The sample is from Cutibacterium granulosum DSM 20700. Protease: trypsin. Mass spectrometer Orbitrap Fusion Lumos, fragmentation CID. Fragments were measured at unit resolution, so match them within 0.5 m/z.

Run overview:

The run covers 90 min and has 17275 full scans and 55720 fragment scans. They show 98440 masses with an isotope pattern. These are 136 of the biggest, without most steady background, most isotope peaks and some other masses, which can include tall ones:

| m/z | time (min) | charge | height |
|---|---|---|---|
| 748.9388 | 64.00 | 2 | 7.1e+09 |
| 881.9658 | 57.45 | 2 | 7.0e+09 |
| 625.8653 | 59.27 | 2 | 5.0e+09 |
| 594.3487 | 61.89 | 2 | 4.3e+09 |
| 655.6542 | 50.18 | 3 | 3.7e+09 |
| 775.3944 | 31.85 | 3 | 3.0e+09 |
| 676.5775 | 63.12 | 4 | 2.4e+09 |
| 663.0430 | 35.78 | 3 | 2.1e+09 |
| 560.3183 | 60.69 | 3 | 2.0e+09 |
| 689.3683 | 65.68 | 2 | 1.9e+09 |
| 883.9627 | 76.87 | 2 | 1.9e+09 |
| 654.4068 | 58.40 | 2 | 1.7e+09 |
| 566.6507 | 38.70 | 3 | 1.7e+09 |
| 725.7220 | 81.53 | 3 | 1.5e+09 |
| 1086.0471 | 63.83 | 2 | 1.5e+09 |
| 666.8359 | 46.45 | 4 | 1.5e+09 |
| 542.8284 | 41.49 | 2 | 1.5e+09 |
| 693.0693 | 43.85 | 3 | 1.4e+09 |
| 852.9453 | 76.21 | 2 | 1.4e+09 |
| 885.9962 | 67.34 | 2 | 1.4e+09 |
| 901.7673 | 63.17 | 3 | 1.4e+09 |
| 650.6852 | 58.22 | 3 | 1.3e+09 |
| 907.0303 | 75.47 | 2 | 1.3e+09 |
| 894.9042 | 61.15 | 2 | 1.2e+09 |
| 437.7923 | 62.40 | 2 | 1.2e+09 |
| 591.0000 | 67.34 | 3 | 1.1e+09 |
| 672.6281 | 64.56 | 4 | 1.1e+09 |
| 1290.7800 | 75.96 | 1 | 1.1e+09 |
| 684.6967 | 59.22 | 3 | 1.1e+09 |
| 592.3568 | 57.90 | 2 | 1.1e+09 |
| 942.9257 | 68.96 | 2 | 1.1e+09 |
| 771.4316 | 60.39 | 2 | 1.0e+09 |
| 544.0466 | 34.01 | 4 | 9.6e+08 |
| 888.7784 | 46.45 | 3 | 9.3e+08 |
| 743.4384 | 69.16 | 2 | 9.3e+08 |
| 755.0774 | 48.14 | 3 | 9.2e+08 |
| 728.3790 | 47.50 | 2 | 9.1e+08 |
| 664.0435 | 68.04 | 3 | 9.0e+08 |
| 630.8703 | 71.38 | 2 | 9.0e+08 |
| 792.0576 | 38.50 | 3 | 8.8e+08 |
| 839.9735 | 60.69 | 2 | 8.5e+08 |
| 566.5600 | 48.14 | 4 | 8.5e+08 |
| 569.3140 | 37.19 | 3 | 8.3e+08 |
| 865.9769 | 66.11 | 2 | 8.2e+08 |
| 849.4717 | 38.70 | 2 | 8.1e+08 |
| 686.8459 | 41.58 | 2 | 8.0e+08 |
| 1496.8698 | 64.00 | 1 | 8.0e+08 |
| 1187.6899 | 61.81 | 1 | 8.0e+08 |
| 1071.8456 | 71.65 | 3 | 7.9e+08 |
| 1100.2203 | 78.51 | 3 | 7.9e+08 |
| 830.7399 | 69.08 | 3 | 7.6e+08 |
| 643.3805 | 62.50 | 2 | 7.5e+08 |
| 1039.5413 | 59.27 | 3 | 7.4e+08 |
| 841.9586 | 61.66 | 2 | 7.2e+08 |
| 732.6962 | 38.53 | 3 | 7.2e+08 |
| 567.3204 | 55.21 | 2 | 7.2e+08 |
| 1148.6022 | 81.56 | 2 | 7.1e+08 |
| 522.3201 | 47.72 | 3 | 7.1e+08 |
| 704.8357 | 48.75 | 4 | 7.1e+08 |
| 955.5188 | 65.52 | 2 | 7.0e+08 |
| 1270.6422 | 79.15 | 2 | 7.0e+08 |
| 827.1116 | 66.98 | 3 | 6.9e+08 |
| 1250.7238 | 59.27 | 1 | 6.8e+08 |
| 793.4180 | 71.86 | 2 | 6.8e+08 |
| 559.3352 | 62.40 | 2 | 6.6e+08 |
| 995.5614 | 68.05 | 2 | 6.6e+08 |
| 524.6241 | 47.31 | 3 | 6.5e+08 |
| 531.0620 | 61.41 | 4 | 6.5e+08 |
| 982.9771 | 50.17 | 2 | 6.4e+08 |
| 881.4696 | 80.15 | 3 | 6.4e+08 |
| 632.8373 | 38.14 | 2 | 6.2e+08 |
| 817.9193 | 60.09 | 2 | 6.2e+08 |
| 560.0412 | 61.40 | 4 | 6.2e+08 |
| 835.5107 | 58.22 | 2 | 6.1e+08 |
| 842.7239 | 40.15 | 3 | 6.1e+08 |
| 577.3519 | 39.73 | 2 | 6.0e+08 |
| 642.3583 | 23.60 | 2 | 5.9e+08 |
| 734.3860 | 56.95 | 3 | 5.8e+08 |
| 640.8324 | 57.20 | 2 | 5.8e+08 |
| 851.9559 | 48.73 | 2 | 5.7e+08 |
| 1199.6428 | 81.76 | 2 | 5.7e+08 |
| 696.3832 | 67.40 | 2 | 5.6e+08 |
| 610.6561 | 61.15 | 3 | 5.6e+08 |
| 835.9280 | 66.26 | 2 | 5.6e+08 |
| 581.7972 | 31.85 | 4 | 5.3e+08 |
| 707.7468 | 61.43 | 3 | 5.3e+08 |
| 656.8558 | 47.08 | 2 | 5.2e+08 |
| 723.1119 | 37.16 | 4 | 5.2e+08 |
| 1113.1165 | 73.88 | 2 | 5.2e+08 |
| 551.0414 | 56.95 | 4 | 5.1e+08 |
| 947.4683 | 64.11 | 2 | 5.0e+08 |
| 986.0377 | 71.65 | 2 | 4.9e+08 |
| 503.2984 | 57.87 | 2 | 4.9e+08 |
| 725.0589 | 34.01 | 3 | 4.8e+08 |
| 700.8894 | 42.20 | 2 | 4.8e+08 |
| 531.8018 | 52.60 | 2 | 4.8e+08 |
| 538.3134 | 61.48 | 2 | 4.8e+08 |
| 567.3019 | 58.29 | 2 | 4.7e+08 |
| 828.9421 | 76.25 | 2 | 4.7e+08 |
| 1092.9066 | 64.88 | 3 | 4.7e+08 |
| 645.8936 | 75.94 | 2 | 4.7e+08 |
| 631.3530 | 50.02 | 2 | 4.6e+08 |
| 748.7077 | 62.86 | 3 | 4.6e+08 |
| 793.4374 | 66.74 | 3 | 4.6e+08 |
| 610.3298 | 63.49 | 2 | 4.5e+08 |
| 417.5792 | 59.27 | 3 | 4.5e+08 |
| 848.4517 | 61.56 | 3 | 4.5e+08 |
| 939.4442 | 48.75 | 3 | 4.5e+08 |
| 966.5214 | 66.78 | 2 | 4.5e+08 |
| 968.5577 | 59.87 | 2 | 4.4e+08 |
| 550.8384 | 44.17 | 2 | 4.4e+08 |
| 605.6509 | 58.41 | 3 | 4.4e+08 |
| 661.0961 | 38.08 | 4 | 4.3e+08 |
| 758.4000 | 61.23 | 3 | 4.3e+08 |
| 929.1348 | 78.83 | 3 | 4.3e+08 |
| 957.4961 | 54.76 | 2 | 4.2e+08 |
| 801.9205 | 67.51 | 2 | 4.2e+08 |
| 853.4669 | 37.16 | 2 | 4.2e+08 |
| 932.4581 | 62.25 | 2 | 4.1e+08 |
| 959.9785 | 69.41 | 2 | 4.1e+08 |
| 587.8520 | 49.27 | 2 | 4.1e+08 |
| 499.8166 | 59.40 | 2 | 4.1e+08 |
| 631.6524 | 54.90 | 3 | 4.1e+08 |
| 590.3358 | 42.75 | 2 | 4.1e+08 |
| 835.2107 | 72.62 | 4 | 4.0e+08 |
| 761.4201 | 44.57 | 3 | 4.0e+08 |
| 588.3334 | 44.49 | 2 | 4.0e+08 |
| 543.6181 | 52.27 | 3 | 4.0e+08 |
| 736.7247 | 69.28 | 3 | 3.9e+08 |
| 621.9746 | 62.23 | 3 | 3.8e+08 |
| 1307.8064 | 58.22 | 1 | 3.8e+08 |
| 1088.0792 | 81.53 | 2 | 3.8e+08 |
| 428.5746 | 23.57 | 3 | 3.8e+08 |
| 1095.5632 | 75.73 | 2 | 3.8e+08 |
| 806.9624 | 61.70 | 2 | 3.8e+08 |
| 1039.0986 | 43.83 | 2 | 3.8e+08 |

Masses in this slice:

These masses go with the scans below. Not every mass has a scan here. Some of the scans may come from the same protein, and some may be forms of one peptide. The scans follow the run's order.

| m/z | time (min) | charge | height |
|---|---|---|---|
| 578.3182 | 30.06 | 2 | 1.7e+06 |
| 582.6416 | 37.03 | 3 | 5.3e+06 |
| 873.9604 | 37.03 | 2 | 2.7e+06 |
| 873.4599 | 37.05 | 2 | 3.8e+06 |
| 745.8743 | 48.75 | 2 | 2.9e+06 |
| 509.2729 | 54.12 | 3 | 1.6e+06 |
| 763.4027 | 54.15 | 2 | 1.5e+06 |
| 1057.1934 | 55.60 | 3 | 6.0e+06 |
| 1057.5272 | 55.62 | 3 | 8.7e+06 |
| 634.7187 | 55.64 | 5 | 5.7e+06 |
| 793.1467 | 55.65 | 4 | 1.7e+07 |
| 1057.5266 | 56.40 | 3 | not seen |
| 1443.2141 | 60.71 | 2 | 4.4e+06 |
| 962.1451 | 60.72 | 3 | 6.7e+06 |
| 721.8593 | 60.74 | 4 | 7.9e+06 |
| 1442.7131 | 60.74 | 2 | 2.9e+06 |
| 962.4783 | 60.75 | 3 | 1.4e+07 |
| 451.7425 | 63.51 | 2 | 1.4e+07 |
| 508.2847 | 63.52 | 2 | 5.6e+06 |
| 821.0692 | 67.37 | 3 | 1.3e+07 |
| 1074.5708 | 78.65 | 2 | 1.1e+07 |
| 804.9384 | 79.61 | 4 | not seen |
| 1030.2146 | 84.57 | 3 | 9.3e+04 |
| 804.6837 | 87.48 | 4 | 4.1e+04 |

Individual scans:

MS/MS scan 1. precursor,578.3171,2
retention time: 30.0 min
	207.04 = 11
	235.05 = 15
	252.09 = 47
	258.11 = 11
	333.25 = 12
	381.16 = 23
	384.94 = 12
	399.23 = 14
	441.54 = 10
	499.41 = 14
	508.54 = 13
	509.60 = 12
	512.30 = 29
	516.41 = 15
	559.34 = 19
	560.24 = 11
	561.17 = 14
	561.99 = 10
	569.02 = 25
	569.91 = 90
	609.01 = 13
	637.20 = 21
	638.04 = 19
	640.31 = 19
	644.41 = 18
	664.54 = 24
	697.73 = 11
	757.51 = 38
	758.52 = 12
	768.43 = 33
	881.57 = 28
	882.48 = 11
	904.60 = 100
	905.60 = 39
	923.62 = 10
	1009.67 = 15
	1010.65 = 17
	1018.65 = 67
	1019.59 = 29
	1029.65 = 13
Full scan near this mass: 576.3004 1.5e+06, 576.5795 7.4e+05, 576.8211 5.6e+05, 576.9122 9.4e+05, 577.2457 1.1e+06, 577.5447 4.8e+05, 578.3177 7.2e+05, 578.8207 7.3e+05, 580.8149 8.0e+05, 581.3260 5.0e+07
Fragment annotation: 516.41 y4; 644.41 y5 +Q; 757.51 y6 +L; 904.60 y7 +F; 1018.65 y8 +N; 252.09 b2 +HN; 399.23 b3 +F; 512.30 b4 +L; 640.31 b5 +Q; 768.43 b6 +Q; 384.94 b6++; 881.57 b7 +L; 1009.67 b8 +Q; 235.05 b2-NH3; 381.16 b3-H2O; 758.52 y6 13C; 882.48 b7 13C; 905.60 y7 13C; 1019.59 y8 13C
Top hit: HNFLQQLQK
Confidence in the match: 99%

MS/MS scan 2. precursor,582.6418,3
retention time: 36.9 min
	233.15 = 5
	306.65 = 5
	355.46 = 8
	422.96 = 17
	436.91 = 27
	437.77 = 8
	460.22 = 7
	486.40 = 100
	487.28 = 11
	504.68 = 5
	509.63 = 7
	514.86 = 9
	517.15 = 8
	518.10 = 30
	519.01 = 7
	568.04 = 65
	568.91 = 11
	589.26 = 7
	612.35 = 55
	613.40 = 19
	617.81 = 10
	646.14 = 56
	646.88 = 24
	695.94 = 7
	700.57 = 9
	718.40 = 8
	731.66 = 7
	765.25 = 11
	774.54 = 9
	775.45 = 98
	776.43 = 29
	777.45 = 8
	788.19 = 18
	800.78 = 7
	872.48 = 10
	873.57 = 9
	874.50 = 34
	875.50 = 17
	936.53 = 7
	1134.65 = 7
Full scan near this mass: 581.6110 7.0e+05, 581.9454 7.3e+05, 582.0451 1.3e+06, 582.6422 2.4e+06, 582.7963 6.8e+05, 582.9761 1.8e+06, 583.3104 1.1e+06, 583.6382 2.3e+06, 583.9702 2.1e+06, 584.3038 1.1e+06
Fragment annotation: 460.22 y4; 589.26 y5 +E; 718.40 y6 +E; 775.45 y7 +G; 874.50 y8 +V; 1134.65 y10 +PY; 568.04 y10++; 612.35 b5; 306.65 b5++; 355.46 b6++ +P; 872.48 b7 +Y; 436.91 b7++; 486.40 b8++ +V; 514.86 b9++ +G; 700.57 b12++ +EEI; 765.25 b13++ +E; 800.78 b14++ +A; 613.40 b5 13C; 776.43 y7 13C; 875.50 y8 13C
Top hit: VRDLQPYVGEEIEAK
Confidence in the match: 99%

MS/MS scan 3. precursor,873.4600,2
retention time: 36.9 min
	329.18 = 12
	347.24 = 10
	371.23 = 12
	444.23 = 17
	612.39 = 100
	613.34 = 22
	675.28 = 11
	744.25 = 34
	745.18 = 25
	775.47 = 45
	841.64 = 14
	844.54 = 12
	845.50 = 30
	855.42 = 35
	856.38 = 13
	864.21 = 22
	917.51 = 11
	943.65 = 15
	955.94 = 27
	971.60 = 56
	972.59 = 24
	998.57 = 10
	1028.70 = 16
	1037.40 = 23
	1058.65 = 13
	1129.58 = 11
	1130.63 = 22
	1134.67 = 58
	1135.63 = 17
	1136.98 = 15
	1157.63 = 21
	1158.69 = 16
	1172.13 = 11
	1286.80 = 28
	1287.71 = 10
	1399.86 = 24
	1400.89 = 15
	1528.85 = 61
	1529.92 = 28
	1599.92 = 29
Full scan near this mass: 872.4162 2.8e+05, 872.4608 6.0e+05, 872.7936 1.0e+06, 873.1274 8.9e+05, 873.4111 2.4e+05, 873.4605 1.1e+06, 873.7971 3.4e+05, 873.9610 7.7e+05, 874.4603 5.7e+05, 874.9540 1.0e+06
Same neutral mass as scan 2, in a different charge state and at about the same time. Recurring here: scan 2's b5, y7 and y10.
Fragment annotation: 347.24 y3 +EAK; 775.47 y7; 1134.67 y10 +PYV; 371.23 b3 +VRD; 612.39 b5 +LQ; 971.60 b8 +PYV; 1028.70 b9 +G; 1157.63 b10 +E; 1286.80 b11 +E; 1399.86 b12 +I; 1528.85 b13 +E; 1599.92 b14 +A; 329.18 y3-H2O; 855.42 b7-NH3; 844.54 a7; 943.65 a8; 613.34 b5 13C; 856.38 b7-NH3 13C; 972.59 b8 13C; 1135.63 y10 13C; 1158.69 b10 13C; 1287.71 b11 13C; 1400.89 b12 13C; 1529.92 b13 13C
Top hit: VRDLQPYVGEEIEAK
Confidence in the match: 99%

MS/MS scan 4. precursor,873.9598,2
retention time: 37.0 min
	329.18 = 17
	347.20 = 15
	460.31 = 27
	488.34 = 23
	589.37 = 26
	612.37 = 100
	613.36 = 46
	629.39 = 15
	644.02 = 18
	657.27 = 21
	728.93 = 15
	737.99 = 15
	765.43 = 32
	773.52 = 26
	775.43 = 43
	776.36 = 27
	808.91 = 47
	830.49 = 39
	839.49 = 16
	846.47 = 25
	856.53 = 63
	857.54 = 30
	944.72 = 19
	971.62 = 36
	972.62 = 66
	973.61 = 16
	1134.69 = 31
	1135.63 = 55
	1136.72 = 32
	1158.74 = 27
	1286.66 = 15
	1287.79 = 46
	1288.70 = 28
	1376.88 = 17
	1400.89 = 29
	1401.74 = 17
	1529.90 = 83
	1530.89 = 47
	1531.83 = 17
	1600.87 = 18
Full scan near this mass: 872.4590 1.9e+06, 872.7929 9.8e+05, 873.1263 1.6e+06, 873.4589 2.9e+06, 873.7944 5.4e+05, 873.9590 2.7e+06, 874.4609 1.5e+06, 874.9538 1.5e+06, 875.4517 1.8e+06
Compared with scan 3, this peptide measures about 1.00 Da heavier. Recurring here: that scan's y3, y7 and y10.
Fragment annotation: 347.20 y3 +EAK; 460.31 y4 +I; 589.37 y5 +E; 775.43 y7 +GE; 1134.69 y10 +PYV; 1376.88 y12 +LQ[Deamidated]; 972.62 b8; 1158.74 b10 +GE; 1287.79 b11 +E; 1400.89 b12 +I; 1529.90 b13 +E; 765.43 b13++; 1600.87 b14 +A; 329.18 y3-H2O; 944.72 a8; 856.53 b7-NH3 or y8-H2O; 776.36 y7 13C; 973.61 b8 13C; 1288.70 b11 13C; 1401.74 b12 13C; 1530.89 b13 13C
Top hit: VRDLQ[Deamidated]PYVGEEIEAK
Confidence in the match: 80%

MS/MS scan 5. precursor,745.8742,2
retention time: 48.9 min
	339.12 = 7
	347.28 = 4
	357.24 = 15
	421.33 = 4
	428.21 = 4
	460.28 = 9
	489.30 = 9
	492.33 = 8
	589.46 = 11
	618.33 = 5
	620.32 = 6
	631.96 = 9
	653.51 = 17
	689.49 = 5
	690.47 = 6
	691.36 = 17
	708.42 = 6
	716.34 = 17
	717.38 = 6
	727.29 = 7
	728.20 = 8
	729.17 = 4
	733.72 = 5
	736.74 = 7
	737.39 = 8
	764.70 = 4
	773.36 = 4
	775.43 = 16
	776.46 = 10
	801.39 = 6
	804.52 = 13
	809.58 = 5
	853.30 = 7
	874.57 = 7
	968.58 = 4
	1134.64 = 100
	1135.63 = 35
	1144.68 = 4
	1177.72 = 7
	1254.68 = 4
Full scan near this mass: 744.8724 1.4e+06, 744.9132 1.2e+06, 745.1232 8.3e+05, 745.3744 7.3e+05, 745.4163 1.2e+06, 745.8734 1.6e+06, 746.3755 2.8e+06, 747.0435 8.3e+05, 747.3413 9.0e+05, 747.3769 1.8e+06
Against scan 2, this peptide measures about 255.17 Da lighter. The peaks in common include that scan's y4, y5, y7 and y10. Moved by the same mass: scan 2's b5 to 357.24 (b3 here).
Fragment annotation: 347.28 y3 +EAK; 460.28 y4 +I; 589.46 y5 +E; 775.43 y7 +GE; 1134.64 y10 +PYV; 631.96 y11++ +Q; 357.24 b3 +DLQ; 716.34 b6 +PYV; 773.36 b7 +G; 1144.68 b10 +EEI; 339.12 b3-H2O; 717.38 b6 13C; 776.46 y7 13C; 1135.63 y10 13C
Top hit: DLQPYVGEEIEAK
Confidence in the match: 99%

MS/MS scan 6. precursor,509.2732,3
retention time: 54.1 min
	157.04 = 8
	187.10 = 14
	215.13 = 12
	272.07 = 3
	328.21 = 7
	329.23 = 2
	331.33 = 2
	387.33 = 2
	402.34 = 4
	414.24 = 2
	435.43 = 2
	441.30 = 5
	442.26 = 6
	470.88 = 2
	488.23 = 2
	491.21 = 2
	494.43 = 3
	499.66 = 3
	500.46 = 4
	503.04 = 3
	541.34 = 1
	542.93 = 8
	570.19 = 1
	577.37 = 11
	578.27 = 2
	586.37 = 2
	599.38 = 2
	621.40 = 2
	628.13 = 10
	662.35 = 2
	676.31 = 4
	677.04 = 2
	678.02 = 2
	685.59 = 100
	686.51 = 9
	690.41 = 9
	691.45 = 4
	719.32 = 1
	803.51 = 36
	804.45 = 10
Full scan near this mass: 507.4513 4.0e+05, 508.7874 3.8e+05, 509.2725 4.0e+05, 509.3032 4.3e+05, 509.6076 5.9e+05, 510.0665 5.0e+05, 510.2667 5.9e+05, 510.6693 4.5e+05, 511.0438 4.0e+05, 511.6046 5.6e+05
Fragment annotation: 662.35 y5; 542.93 y9++; 599.38 y10++ +L; 628.13 y11++ +G; 685.59 y12++ +D; 157.04 b2 +GV; 272.07 b3 +D; 442.26 b5 +GL; 690.41 b13++
Top hit: GVDGLVHVSELSWK
Confidence in the match: 99%

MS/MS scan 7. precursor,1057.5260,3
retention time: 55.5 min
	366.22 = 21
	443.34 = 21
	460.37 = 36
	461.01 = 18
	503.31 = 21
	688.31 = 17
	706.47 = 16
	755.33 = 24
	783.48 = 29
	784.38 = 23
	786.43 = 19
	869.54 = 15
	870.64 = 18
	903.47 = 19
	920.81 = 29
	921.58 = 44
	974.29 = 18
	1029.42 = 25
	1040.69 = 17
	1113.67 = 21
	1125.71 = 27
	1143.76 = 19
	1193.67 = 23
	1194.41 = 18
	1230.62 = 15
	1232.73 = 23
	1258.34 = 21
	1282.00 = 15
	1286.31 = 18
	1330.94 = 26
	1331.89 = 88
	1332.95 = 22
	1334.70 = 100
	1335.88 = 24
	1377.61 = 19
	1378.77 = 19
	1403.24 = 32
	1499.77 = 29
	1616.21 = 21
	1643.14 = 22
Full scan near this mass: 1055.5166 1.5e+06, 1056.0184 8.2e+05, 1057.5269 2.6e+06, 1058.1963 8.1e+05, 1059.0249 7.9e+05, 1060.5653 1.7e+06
Fragment annotation: 460.37 y3 +RER; 706.47 y5 +MD; 461.01 y7++ +VD; 1029.42 y18++; 1143.76 y20++ +VE; 1286.31 y23++ +GEV; 1334.70 y24++ +P; 1403.24 y25++ +H; 974.29 y26+++ +D; 366.22 b3 +HID; 503.31 b4 +H; 786.43 b7 +PGE; 1113.67 b10 +VVE; 688.31 y5-H2O; 903.47 y7-NH3; 1230.62 y10-NH3; 443.34 y3-NH3 or b8++
Top hit: HIDHPGEVVEVGQ[Deamidated]PVTVEVLDVDMDRER
Confidence in the match: 30%

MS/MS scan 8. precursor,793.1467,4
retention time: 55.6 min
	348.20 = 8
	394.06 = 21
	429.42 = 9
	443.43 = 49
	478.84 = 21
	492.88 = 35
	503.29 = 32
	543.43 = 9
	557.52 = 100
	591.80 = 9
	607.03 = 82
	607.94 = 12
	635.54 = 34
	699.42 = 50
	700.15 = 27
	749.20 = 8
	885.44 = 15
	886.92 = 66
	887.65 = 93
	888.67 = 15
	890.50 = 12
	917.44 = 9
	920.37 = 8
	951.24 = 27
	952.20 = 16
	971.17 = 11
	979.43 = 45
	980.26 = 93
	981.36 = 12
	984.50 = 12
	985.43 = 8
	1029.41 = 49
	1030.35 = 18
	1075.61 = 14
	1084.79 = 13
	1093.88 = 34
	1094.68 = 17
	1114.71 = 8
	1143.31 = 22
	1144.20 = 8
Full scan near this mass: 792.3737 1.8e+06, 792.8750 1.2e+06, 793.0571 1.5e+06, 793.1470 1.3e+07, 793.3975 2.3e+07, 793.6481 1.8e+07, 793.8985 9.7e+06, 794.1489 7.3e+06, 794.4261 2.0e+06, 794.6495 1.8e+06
Fragment annotation: 920.37 y7; 886.92 y15++; 591.80 y15+++; 951.24 y16++ +Q; 979.43 y17++ +G; 1029.41 y18++ +V; 1093.88 y19++ +E; 1143.31 y20++ +V; 503.29 b4; 394.06 b7++ +PGE; 885.44 b8 +V; 443.43 b8++; 984.50 b9 +V; 492.88 b9++; 557.52 b10++ +E; 607.03 b11++ +V; 635.54 b12++ +G; 699.42 b13++ +Q; 348.20 b3-H2O; 985.43 b9 13C
Top hit: HIDHPGEVVEVGQPVTVEVLDVDMDRER
Confidence in the match: 90%

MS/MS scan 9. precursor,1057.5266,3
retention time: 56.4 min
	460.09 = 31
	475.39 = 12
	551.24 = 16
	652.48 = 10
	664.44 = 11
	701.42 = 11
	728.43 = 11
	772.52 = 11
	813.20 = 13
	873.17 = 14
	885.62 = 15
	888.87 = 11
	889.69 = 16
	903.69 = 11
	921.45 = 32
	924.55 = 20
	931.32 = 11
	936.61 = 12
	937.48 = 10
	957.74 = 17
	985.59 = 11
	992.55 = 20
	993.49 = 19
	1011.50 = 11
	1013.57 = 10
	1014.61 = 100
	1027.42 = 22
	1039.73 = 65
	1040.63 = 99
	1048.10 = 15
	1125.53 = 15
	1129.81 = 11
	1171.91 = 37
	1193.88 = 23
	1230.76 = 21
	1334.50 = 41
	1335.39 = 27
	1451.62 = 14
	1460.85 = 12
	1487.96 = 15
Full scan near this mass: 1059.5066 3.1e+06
Fragment annotation: 460.09 y3 +RER; 1334.50 y24++; 885.62 b8; 1011.50 b19++; 1125.53 b21++ +LD
Top hit: HIDHPGEVVEVGQPVTVEVLDVDMDRER as its M+1 isotope
Confidence in the match: 35%

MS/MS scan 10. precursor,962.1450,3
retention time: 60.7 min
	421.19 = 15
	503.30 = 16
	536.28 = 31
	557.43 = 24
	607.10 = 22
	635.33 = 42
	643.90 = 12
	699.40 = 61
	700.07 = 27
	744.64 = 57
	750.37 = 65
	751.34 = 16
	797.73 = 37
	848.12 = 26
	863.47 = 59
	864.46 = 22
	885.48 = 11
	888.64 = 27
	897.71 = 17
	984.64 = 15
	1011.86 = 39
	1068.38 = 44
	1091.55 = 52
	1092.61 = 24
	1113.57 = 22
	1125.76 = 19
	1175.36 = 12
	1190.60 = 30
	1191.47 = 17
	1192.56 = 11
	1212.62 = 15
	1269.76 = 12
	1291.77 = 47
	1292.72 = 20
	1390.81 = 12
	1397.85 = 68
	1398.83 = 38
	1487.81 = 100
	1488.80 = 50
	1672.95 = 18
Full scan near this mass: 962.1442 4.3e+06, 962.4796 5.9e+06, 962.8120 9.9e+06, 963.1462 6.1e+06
Against scan 8, the neutral mass is about 285.14 Da lighter. The peaks in common include scan 8's b4, b8, b9, b10++, b11++ and b13++. Shifted by that mass, divided by the ion's charge: scan 8's y7 to 635.33 (y5 here), y15++ to 744.64 (y13++ here).
Fragment annotation: 421.19 y3 +MDR; 536.28 y4 +D; 635.33 y5 +V; 750.37 y6 +D; 863.47 y7 +L; 1091.55 y9 +EV; 1190.60 y10 +V; 1291.77 y11 +T; 1390.81 y12 +V; 1487.81 y13 +P; 744.64 y13++; 1672.95 y15 +GQ; 503.30 b4; 885.48 b8; 984.64 b9 +V; 1113.57 b10 +E; 557.43 b10++; 1212.62 b11 +V; 607.10 b11++; 1269.76 b12 +G; 1397.85 b13 +Q; 699.40 b13++; 797.73 b15++ +PV; 848.12 b16++ +T; 897.71 b17++ +V; 1011.86 b19++ +EV; 1068.38 b20++ +L; 1125.76 b21++ +D; 1175.36 b22++ +V; 888.64 b17-H2O++; 751.34 y6 13C; 864.46 y7 13C; 1092.61 y9 13C; 1191.47 y10 13C; 1292.72 y11 13C; 1398.83 b13 13C; 1488.80 y13 13C
Top hit: HIDHPGEVVEVGQPVTVEVLDVDMDR
Confidence in the match: 99%

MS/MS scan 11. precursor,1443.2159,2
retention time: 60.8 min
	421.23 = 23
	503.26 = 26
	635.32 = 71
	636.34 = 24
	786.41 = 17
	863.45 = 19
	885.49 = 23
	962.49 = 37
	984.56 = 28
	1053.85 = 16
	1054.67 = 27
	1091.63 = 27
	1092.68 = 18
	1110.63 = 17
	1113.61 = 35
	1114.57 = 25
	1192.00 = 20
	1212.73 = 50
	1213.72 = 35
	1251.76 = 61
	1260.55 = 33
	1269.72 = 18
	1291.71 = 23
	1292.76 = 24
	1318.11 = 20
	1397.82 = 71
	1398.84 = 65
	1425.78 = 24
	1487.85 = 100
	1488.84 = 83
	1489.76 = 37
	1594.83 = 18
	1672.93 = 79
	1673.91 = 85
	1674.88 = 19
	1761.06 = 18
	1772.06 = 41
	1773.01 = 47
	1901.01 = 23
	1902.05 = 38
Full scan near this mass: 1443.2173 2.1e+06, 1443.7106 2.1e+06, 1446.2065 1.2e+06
Fragment annotation: 421.23 y3 +MDR; 635.32 y5 +VD; 863.45 y7 +LD; 962.49 y8 +V; 1091.63 y9 +E; 1291.71 y11 +TV; 1487.85 y13 +PV; 1672.93 y15 +GQ; 1772.06 y16 +V; 1901.01 y17 +E; 1192.00 y22++; 1260.55 y23++ +H; 1318.11 y24++ +D; 503.26 b4; 786.41 b7 +PGE; 885.49 b8 +V; 984.56 b9 +V; 1113.61 b10 +E; 1212.73 b11 +V; 1269.72 b12 +G; 1397.82 b13 +Q; 1251.76 b12-H2O; 636.34 y5 13C; 1092.68 y9 13C; 1114.57 b10 13C; 1213.72 b11 13C; 1398.84 b13 13C; 1488.84 y13 13C; 1673.91 y15 13C; 1773.01 y16 13C
Top hit: HIDHPGEVVEVGQPVTVEVLDVDMDR as its M+1 isotope
Confidence in the match: 85%
Alternatives: HIDHPGEVVEVGQ[Deamidated]PVTVEVLDVDMDR (10%)
Deamidation and a 13C precursor both add about 1 Da.

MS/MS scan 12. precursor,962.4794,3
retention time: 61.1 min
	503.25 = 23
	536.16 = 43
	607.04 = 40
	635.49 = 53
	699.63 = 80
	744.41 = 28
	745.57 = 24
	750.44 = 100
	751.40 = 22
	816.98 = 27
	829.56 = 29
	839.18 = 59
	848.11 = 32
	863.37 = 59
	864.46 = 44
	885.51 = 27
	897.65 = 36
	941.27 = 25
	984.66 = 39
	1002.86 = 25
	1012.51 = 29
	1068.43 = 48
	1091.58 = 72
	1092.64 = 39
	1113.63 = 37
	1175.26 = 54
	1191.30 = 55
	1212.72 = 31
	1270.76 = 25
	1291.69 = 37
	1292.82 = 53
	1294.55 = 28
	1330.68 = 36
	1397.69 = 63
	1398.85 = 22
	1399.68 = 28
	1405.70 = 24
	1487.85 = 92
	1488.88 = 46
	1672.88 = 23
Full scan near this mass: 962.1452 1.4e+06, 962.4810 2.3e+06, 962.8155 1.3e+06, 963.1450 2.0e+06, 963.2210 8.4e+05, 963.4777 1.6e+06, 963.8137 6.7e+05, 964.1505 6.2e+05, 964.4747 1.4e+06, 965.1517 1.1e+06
Fragment annotation: 536.16 y4; 750.44 y6 +DV; 863.37 y7 +L; 1091.58 y9 +EV; 1291.69 y11 +TV; 1487.85 y13 +PV; 744.41 y13++; 1672.88 y15 +GQ; 503.25 b4; 885.51 b8; 984.66 b9 +V; 1113.63 b10 +E; 1212.72 b11 +V; 607.04 b11++; 1397.69 b13 +GQ; 699.63 b13++; 848.11 b16++ +PVT; 897.65 b17++ +V; 1068.43 b20++ +EVL; 1175.26 b22++ +DV; 839.18 b16-H2O++; 1002.86 b19-H2O++; 635.49 y5 or b12++; 751.40 y6 13C; 1092.64 y9 13C; 1398.85 b13 13C; 1488.88 y13 13C
Top hit: HIDHPGEVVEVGQPVTVEVLDVDMDR as its M+1 isotope
Confidence in the match: 99%

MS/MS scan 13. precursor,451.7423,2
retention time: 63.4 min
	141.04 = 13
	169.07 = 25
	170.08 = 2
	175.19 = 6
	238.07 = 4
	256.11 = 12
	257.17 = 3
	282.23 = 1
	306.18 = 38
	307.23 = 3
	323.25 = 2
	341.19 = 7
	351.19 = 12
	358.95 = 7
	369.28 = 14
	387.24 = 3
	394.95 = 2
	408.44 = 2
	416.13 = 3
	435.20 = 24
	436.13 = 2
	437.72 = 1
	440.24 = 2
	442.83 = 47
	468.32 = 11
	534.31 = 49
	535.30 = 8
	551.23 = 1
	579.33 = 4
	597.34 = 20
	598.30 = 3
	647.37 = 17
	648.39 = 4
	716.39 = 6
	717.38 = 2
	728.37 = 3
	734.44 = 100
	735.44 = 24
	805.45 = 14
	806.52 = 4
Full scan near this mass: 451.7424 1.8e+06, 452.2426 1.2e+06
Fragment annotation: 175.19 y1 +R; 306.18 y2 +M; 435.20 y3 +E; 534.31 y4 +V; 647.37 y5 +L; 734.44 y6 +S; 805.45 y7 +A; 169.07 b2 +PA; 256.11 b3 +S; 369.28 b4 +L; 468.32 b5 +V; 597.34 b6 +E; 728.37 b7 +M; 716.39 y6-H2O; 238.07 b3-H2O; 351.19 b4-H2O; 579.33 b6-H2O; 141.04 a2; 341.19 a4; 440.24 a5; 442.83 prec-H2O++; 436.13 y3 13C; 535.30 y4 13C; 598.30 b6 13C; 648.39 y5 13C; 735.44 y6 13C; 806.52 y7 13C
Top hit: PASLVEMR
Confidence in the match: 99%

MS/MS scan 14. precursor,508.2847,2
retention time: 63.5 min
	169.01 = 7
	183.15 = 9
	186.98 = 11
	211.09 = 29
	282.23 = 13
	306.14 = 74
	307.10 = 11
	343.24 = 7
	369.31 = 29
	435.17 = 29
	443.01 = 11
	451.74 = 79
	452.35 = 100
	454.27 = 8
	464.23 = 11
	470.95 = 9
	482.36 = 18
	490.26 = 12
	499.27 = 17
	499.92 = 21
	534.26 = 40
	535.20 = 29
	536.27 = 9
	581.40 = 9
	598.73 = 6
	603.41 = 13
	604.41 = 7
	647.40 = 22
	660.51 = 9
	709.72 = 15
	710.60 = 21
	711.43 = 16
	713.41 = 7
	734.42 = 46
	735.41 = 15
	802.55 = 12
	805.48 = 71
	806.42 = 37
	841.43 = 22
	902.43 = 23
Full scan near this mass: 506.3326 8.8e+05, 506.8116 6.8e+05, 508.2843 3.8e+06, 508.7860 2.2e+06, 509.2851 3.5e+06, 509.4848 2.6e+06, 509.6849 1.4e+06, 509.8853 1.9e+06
Relative to scan 13, this peptide measures about 113.08 Da heavier. The two peak together, so the shorter may have broken off the longer in the ion source. The peaks in common include that scan's y2, y3, y4, y5, y6 and y7. Shifted by that mass: that scan's b2 to 282.23 (b3 here), b3 to 369.31 (b4 here), b4 to 482.36 (b5 here), b5 to 581.40 (b6 here), b6 to 710.60 (b7 here).
Fragment annotation: 306.14 y2 +MR; 435.17 y3 +E; 534.26 y4 +V; 647.40 y5 +L; 734.42 y6 +S; 805.48 y7 +A; 902.43 y8 +P; 451.74 y8++; 211.09 b2 +LP; 282.23 b3 +A; 369.31 b4 +S; 482.36 b5 +L; 581.40 b6 +V; 710.60 b7 +E; 841.43 b8 +M; 464.23 b5-H2O; 183.15 a2; 454.27 a5; 499.27 prec-H2O++; 735.41 y6 13C; 806.42 y7 13C
Top hit: LPASLVEMR
Confidence in the match: 99%

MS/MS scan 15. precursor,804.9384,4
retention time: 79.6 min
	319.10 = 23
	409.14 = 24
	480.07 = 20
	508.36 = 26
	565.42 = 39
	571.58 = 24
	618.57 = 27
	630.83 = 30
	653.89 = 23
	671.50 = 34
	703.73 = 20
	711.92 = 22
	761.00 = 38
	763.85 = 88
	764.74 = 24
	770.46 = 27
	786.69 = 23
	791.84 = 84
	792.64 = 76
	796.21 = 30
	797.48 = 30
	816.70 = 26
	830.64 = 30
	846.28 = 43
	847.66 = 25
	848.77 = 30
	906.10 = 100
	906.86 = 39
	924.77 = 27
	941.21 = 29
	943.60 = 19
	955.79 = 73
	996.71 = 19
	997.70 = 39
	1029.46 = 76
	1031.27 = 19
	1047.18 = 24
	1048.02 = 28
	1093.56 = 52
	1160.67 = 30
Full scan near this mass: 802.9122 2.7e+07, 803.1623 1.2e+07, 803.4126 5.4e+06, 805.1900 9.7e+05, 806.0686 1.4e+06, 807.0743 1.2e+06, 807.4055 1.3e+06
Fragment annotation: 791.84 y15++; 848.77 y16++ +L; 906.10 y17++ +D; 955.79 y18++ +V; 1029.46 y19++ +F; 1093.56 y21++ +GA; 671.50 b7; 770.46 b8 +V; 653.89 b13++; 703.73 b14++ +V; 761.00 b15++ +D; 846.28 b17++ +LG
Top hit: KGVVSSIVNFGAFVDLGGVDGLVHVSELSWK as its M+1 isotope
Confidence in the match: 90%

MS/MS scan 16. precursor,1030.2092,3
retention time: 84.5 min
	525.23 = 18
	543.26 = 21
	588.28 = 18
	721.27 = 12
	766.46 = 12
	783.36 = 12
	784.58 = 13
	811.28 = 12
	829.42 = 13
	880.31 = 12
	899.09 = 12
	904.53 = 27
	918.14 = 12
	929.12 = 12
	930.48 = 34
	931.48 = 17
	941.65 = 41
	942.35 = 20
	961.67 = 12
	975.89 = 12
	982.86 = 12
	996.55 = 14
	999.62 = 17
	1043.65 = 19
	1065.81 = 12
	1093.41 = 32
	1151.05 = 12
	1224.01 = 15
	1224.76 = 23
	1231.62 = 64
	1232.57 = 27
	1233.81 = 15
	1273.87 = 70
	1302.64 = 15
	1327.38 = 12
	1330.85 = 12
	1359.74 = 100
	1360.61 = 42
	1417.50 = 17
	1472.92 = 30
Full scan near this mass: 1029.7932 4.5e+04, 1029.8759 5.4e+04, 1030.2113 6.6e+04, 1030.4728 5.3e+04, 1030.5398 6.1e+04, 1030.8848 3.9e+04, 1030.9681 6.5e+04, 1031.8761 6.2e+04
Fragment annotation: 1093.41 y21++; 1224.01 y23++ +N[Deamidated]F; 1273.87 y24++ +V; 1417.50 y27++ +SSI; 543.26 b6; 904.53 b9 +VN[Deamidated]F; 961.67 b10 +G; 811.28 b17++; 918.14 b19++ +VD; 525.23 b6-H2O; 1043.65 b22-H2O++
Top hit: GVVSSIVN[Deamidated]FGAFVDLGGVDGLVHVSELSWK
Confidence in the match: 50%

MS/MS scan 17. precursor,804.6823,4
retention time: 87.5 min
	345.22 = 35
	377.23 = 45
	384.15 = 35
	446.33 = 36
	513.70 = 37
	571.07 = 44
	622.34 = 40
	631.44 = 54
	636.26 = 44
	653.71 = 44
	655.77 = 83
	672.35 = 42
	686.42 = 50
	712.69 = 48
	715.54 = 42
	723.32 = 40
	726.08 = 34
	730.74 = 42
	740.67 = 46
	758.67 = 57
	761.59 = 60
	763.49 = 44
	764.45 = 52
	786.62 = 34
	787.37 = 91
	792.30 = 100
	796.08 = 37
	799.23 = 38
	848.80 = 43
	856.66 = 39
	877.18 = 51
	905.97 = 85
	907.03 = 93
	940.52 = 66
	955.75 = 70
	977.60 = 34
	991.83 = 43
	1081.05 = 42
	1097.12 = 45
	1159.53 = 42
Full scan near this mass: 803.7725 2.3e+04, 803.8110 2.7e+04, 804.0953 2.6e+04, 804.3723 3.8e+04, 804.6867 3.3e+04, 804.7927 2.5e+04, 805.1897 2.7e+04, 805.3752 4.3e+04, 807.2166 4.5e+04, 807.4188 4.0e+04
Fragment annotation: 792.30 y15++; 848.80 y16++ +L; 905.97 y17++ +D; 955.75 y18++ +V; 384.15 b4; 1159.53 b12
Top hit: KGVVSSIVNFGAFVDLGGVDGLVHVSELSWK
Confidence in the match: 55%

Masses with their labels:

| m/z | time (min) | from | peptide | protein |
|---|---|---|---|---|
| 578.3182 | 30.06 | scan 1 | HNFLQQLQK | rpsA |
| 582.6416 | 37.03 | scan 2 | VRDLQPYVGEEIEAK | rpsA |
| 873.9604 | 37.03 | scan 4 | VRDLQ[Deamidated]PYVGEEIEAK (uncertain) | rpsA, if the peptide is right |
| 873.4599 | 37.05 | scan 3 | VRDLQPYVGEEIEAK | rpsA |
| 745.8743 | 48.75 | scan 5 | DLQPYVGEEIEAK | rpsA |
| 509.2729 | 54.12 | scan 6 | GVDGLVHVSELSWK | rpsA |
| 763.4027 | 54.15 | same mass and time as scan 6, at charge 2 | GVDGLVHVSELSWK | rpsA |
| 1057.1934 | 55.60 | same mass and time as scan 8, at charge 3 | HIDHPGEVVEVGQPVTVEVLDVDMDRER | rpsA |
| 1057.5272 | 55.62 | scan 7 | HIDHPGEVVEVGQ[Deamidated]PVTVEVLDVDMDRER (only a guess) | rpsA, if the peptide is right |
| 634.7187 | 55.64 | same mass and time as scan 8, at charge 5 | HIDHPGEVVEVGQPVTVEVLDVDMDRER | rpsA |
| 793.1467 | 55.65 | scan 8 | HIDHPGEVVEVGQPVTVEVLDVDMDRER | rpsA |
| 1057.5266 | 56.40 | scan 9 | HIDHPGEVVEVGQPVTVEVLDVDMDRER as its M+1 isotope (only a guess) | rpsA, if the peptide is right |
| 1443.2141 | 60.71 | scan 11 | HIDHPGEVVEVGQPVTVEVLDVDMDR as its M+1 isotope | rpsA |
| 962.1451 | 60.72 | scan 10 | HIDHPGEVVEVGQPVTVEVLDVDMDR | rpsA |
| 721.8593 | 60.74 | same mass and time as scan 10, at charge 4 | HIDHPGEVVEVGQPVTVEVLDVDMDR | rpsA |
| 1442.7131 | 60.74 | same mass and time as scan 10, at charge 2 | HIDHPGEVVEVGQPVTVEVLDVDMDR | rpsA |
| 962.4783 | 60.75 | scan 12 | HIDHPGEVVEVGQPVTVEVLDVDMDR as its M+1 isotope | rpsA |
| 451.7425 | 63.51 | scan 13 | PASLVEMR | rpsA |
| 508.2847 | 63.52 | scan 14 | LPASLVEMR | rpsA |
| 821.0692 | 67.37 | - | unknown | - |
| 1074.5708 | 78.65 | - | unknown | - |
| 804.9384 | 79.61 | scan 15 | KGVVSSIVNFGAFVDLGGVDGLVHVSELSWK as its M+1 isotope | rpsA |
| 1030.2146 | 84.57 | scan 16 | GVVSSIVN[Deamidated]FGAFVDLGGVDGLVHVSELSWK (only a guess) | rpsA, if the peptide is right |
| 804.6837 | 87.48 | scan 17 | KGVVSSIVNFGAFVDLGGVDGLVHVSELSWK (uncertain) | rpsA, if the peptide is right |

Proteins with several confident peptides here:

- Scans 1, 2, 3, 5, 6, 8, 10, 11, 12, 13, 14 and 15: 9 peptides of Small ribosomal subunit protein bS1 (rpsA, U1GH13). These scans cover residues 166-174, 176-190, 218-226 and 231-289 of its 500 residues. Scans 4, 7, 9, 16 and 17 may belong here too.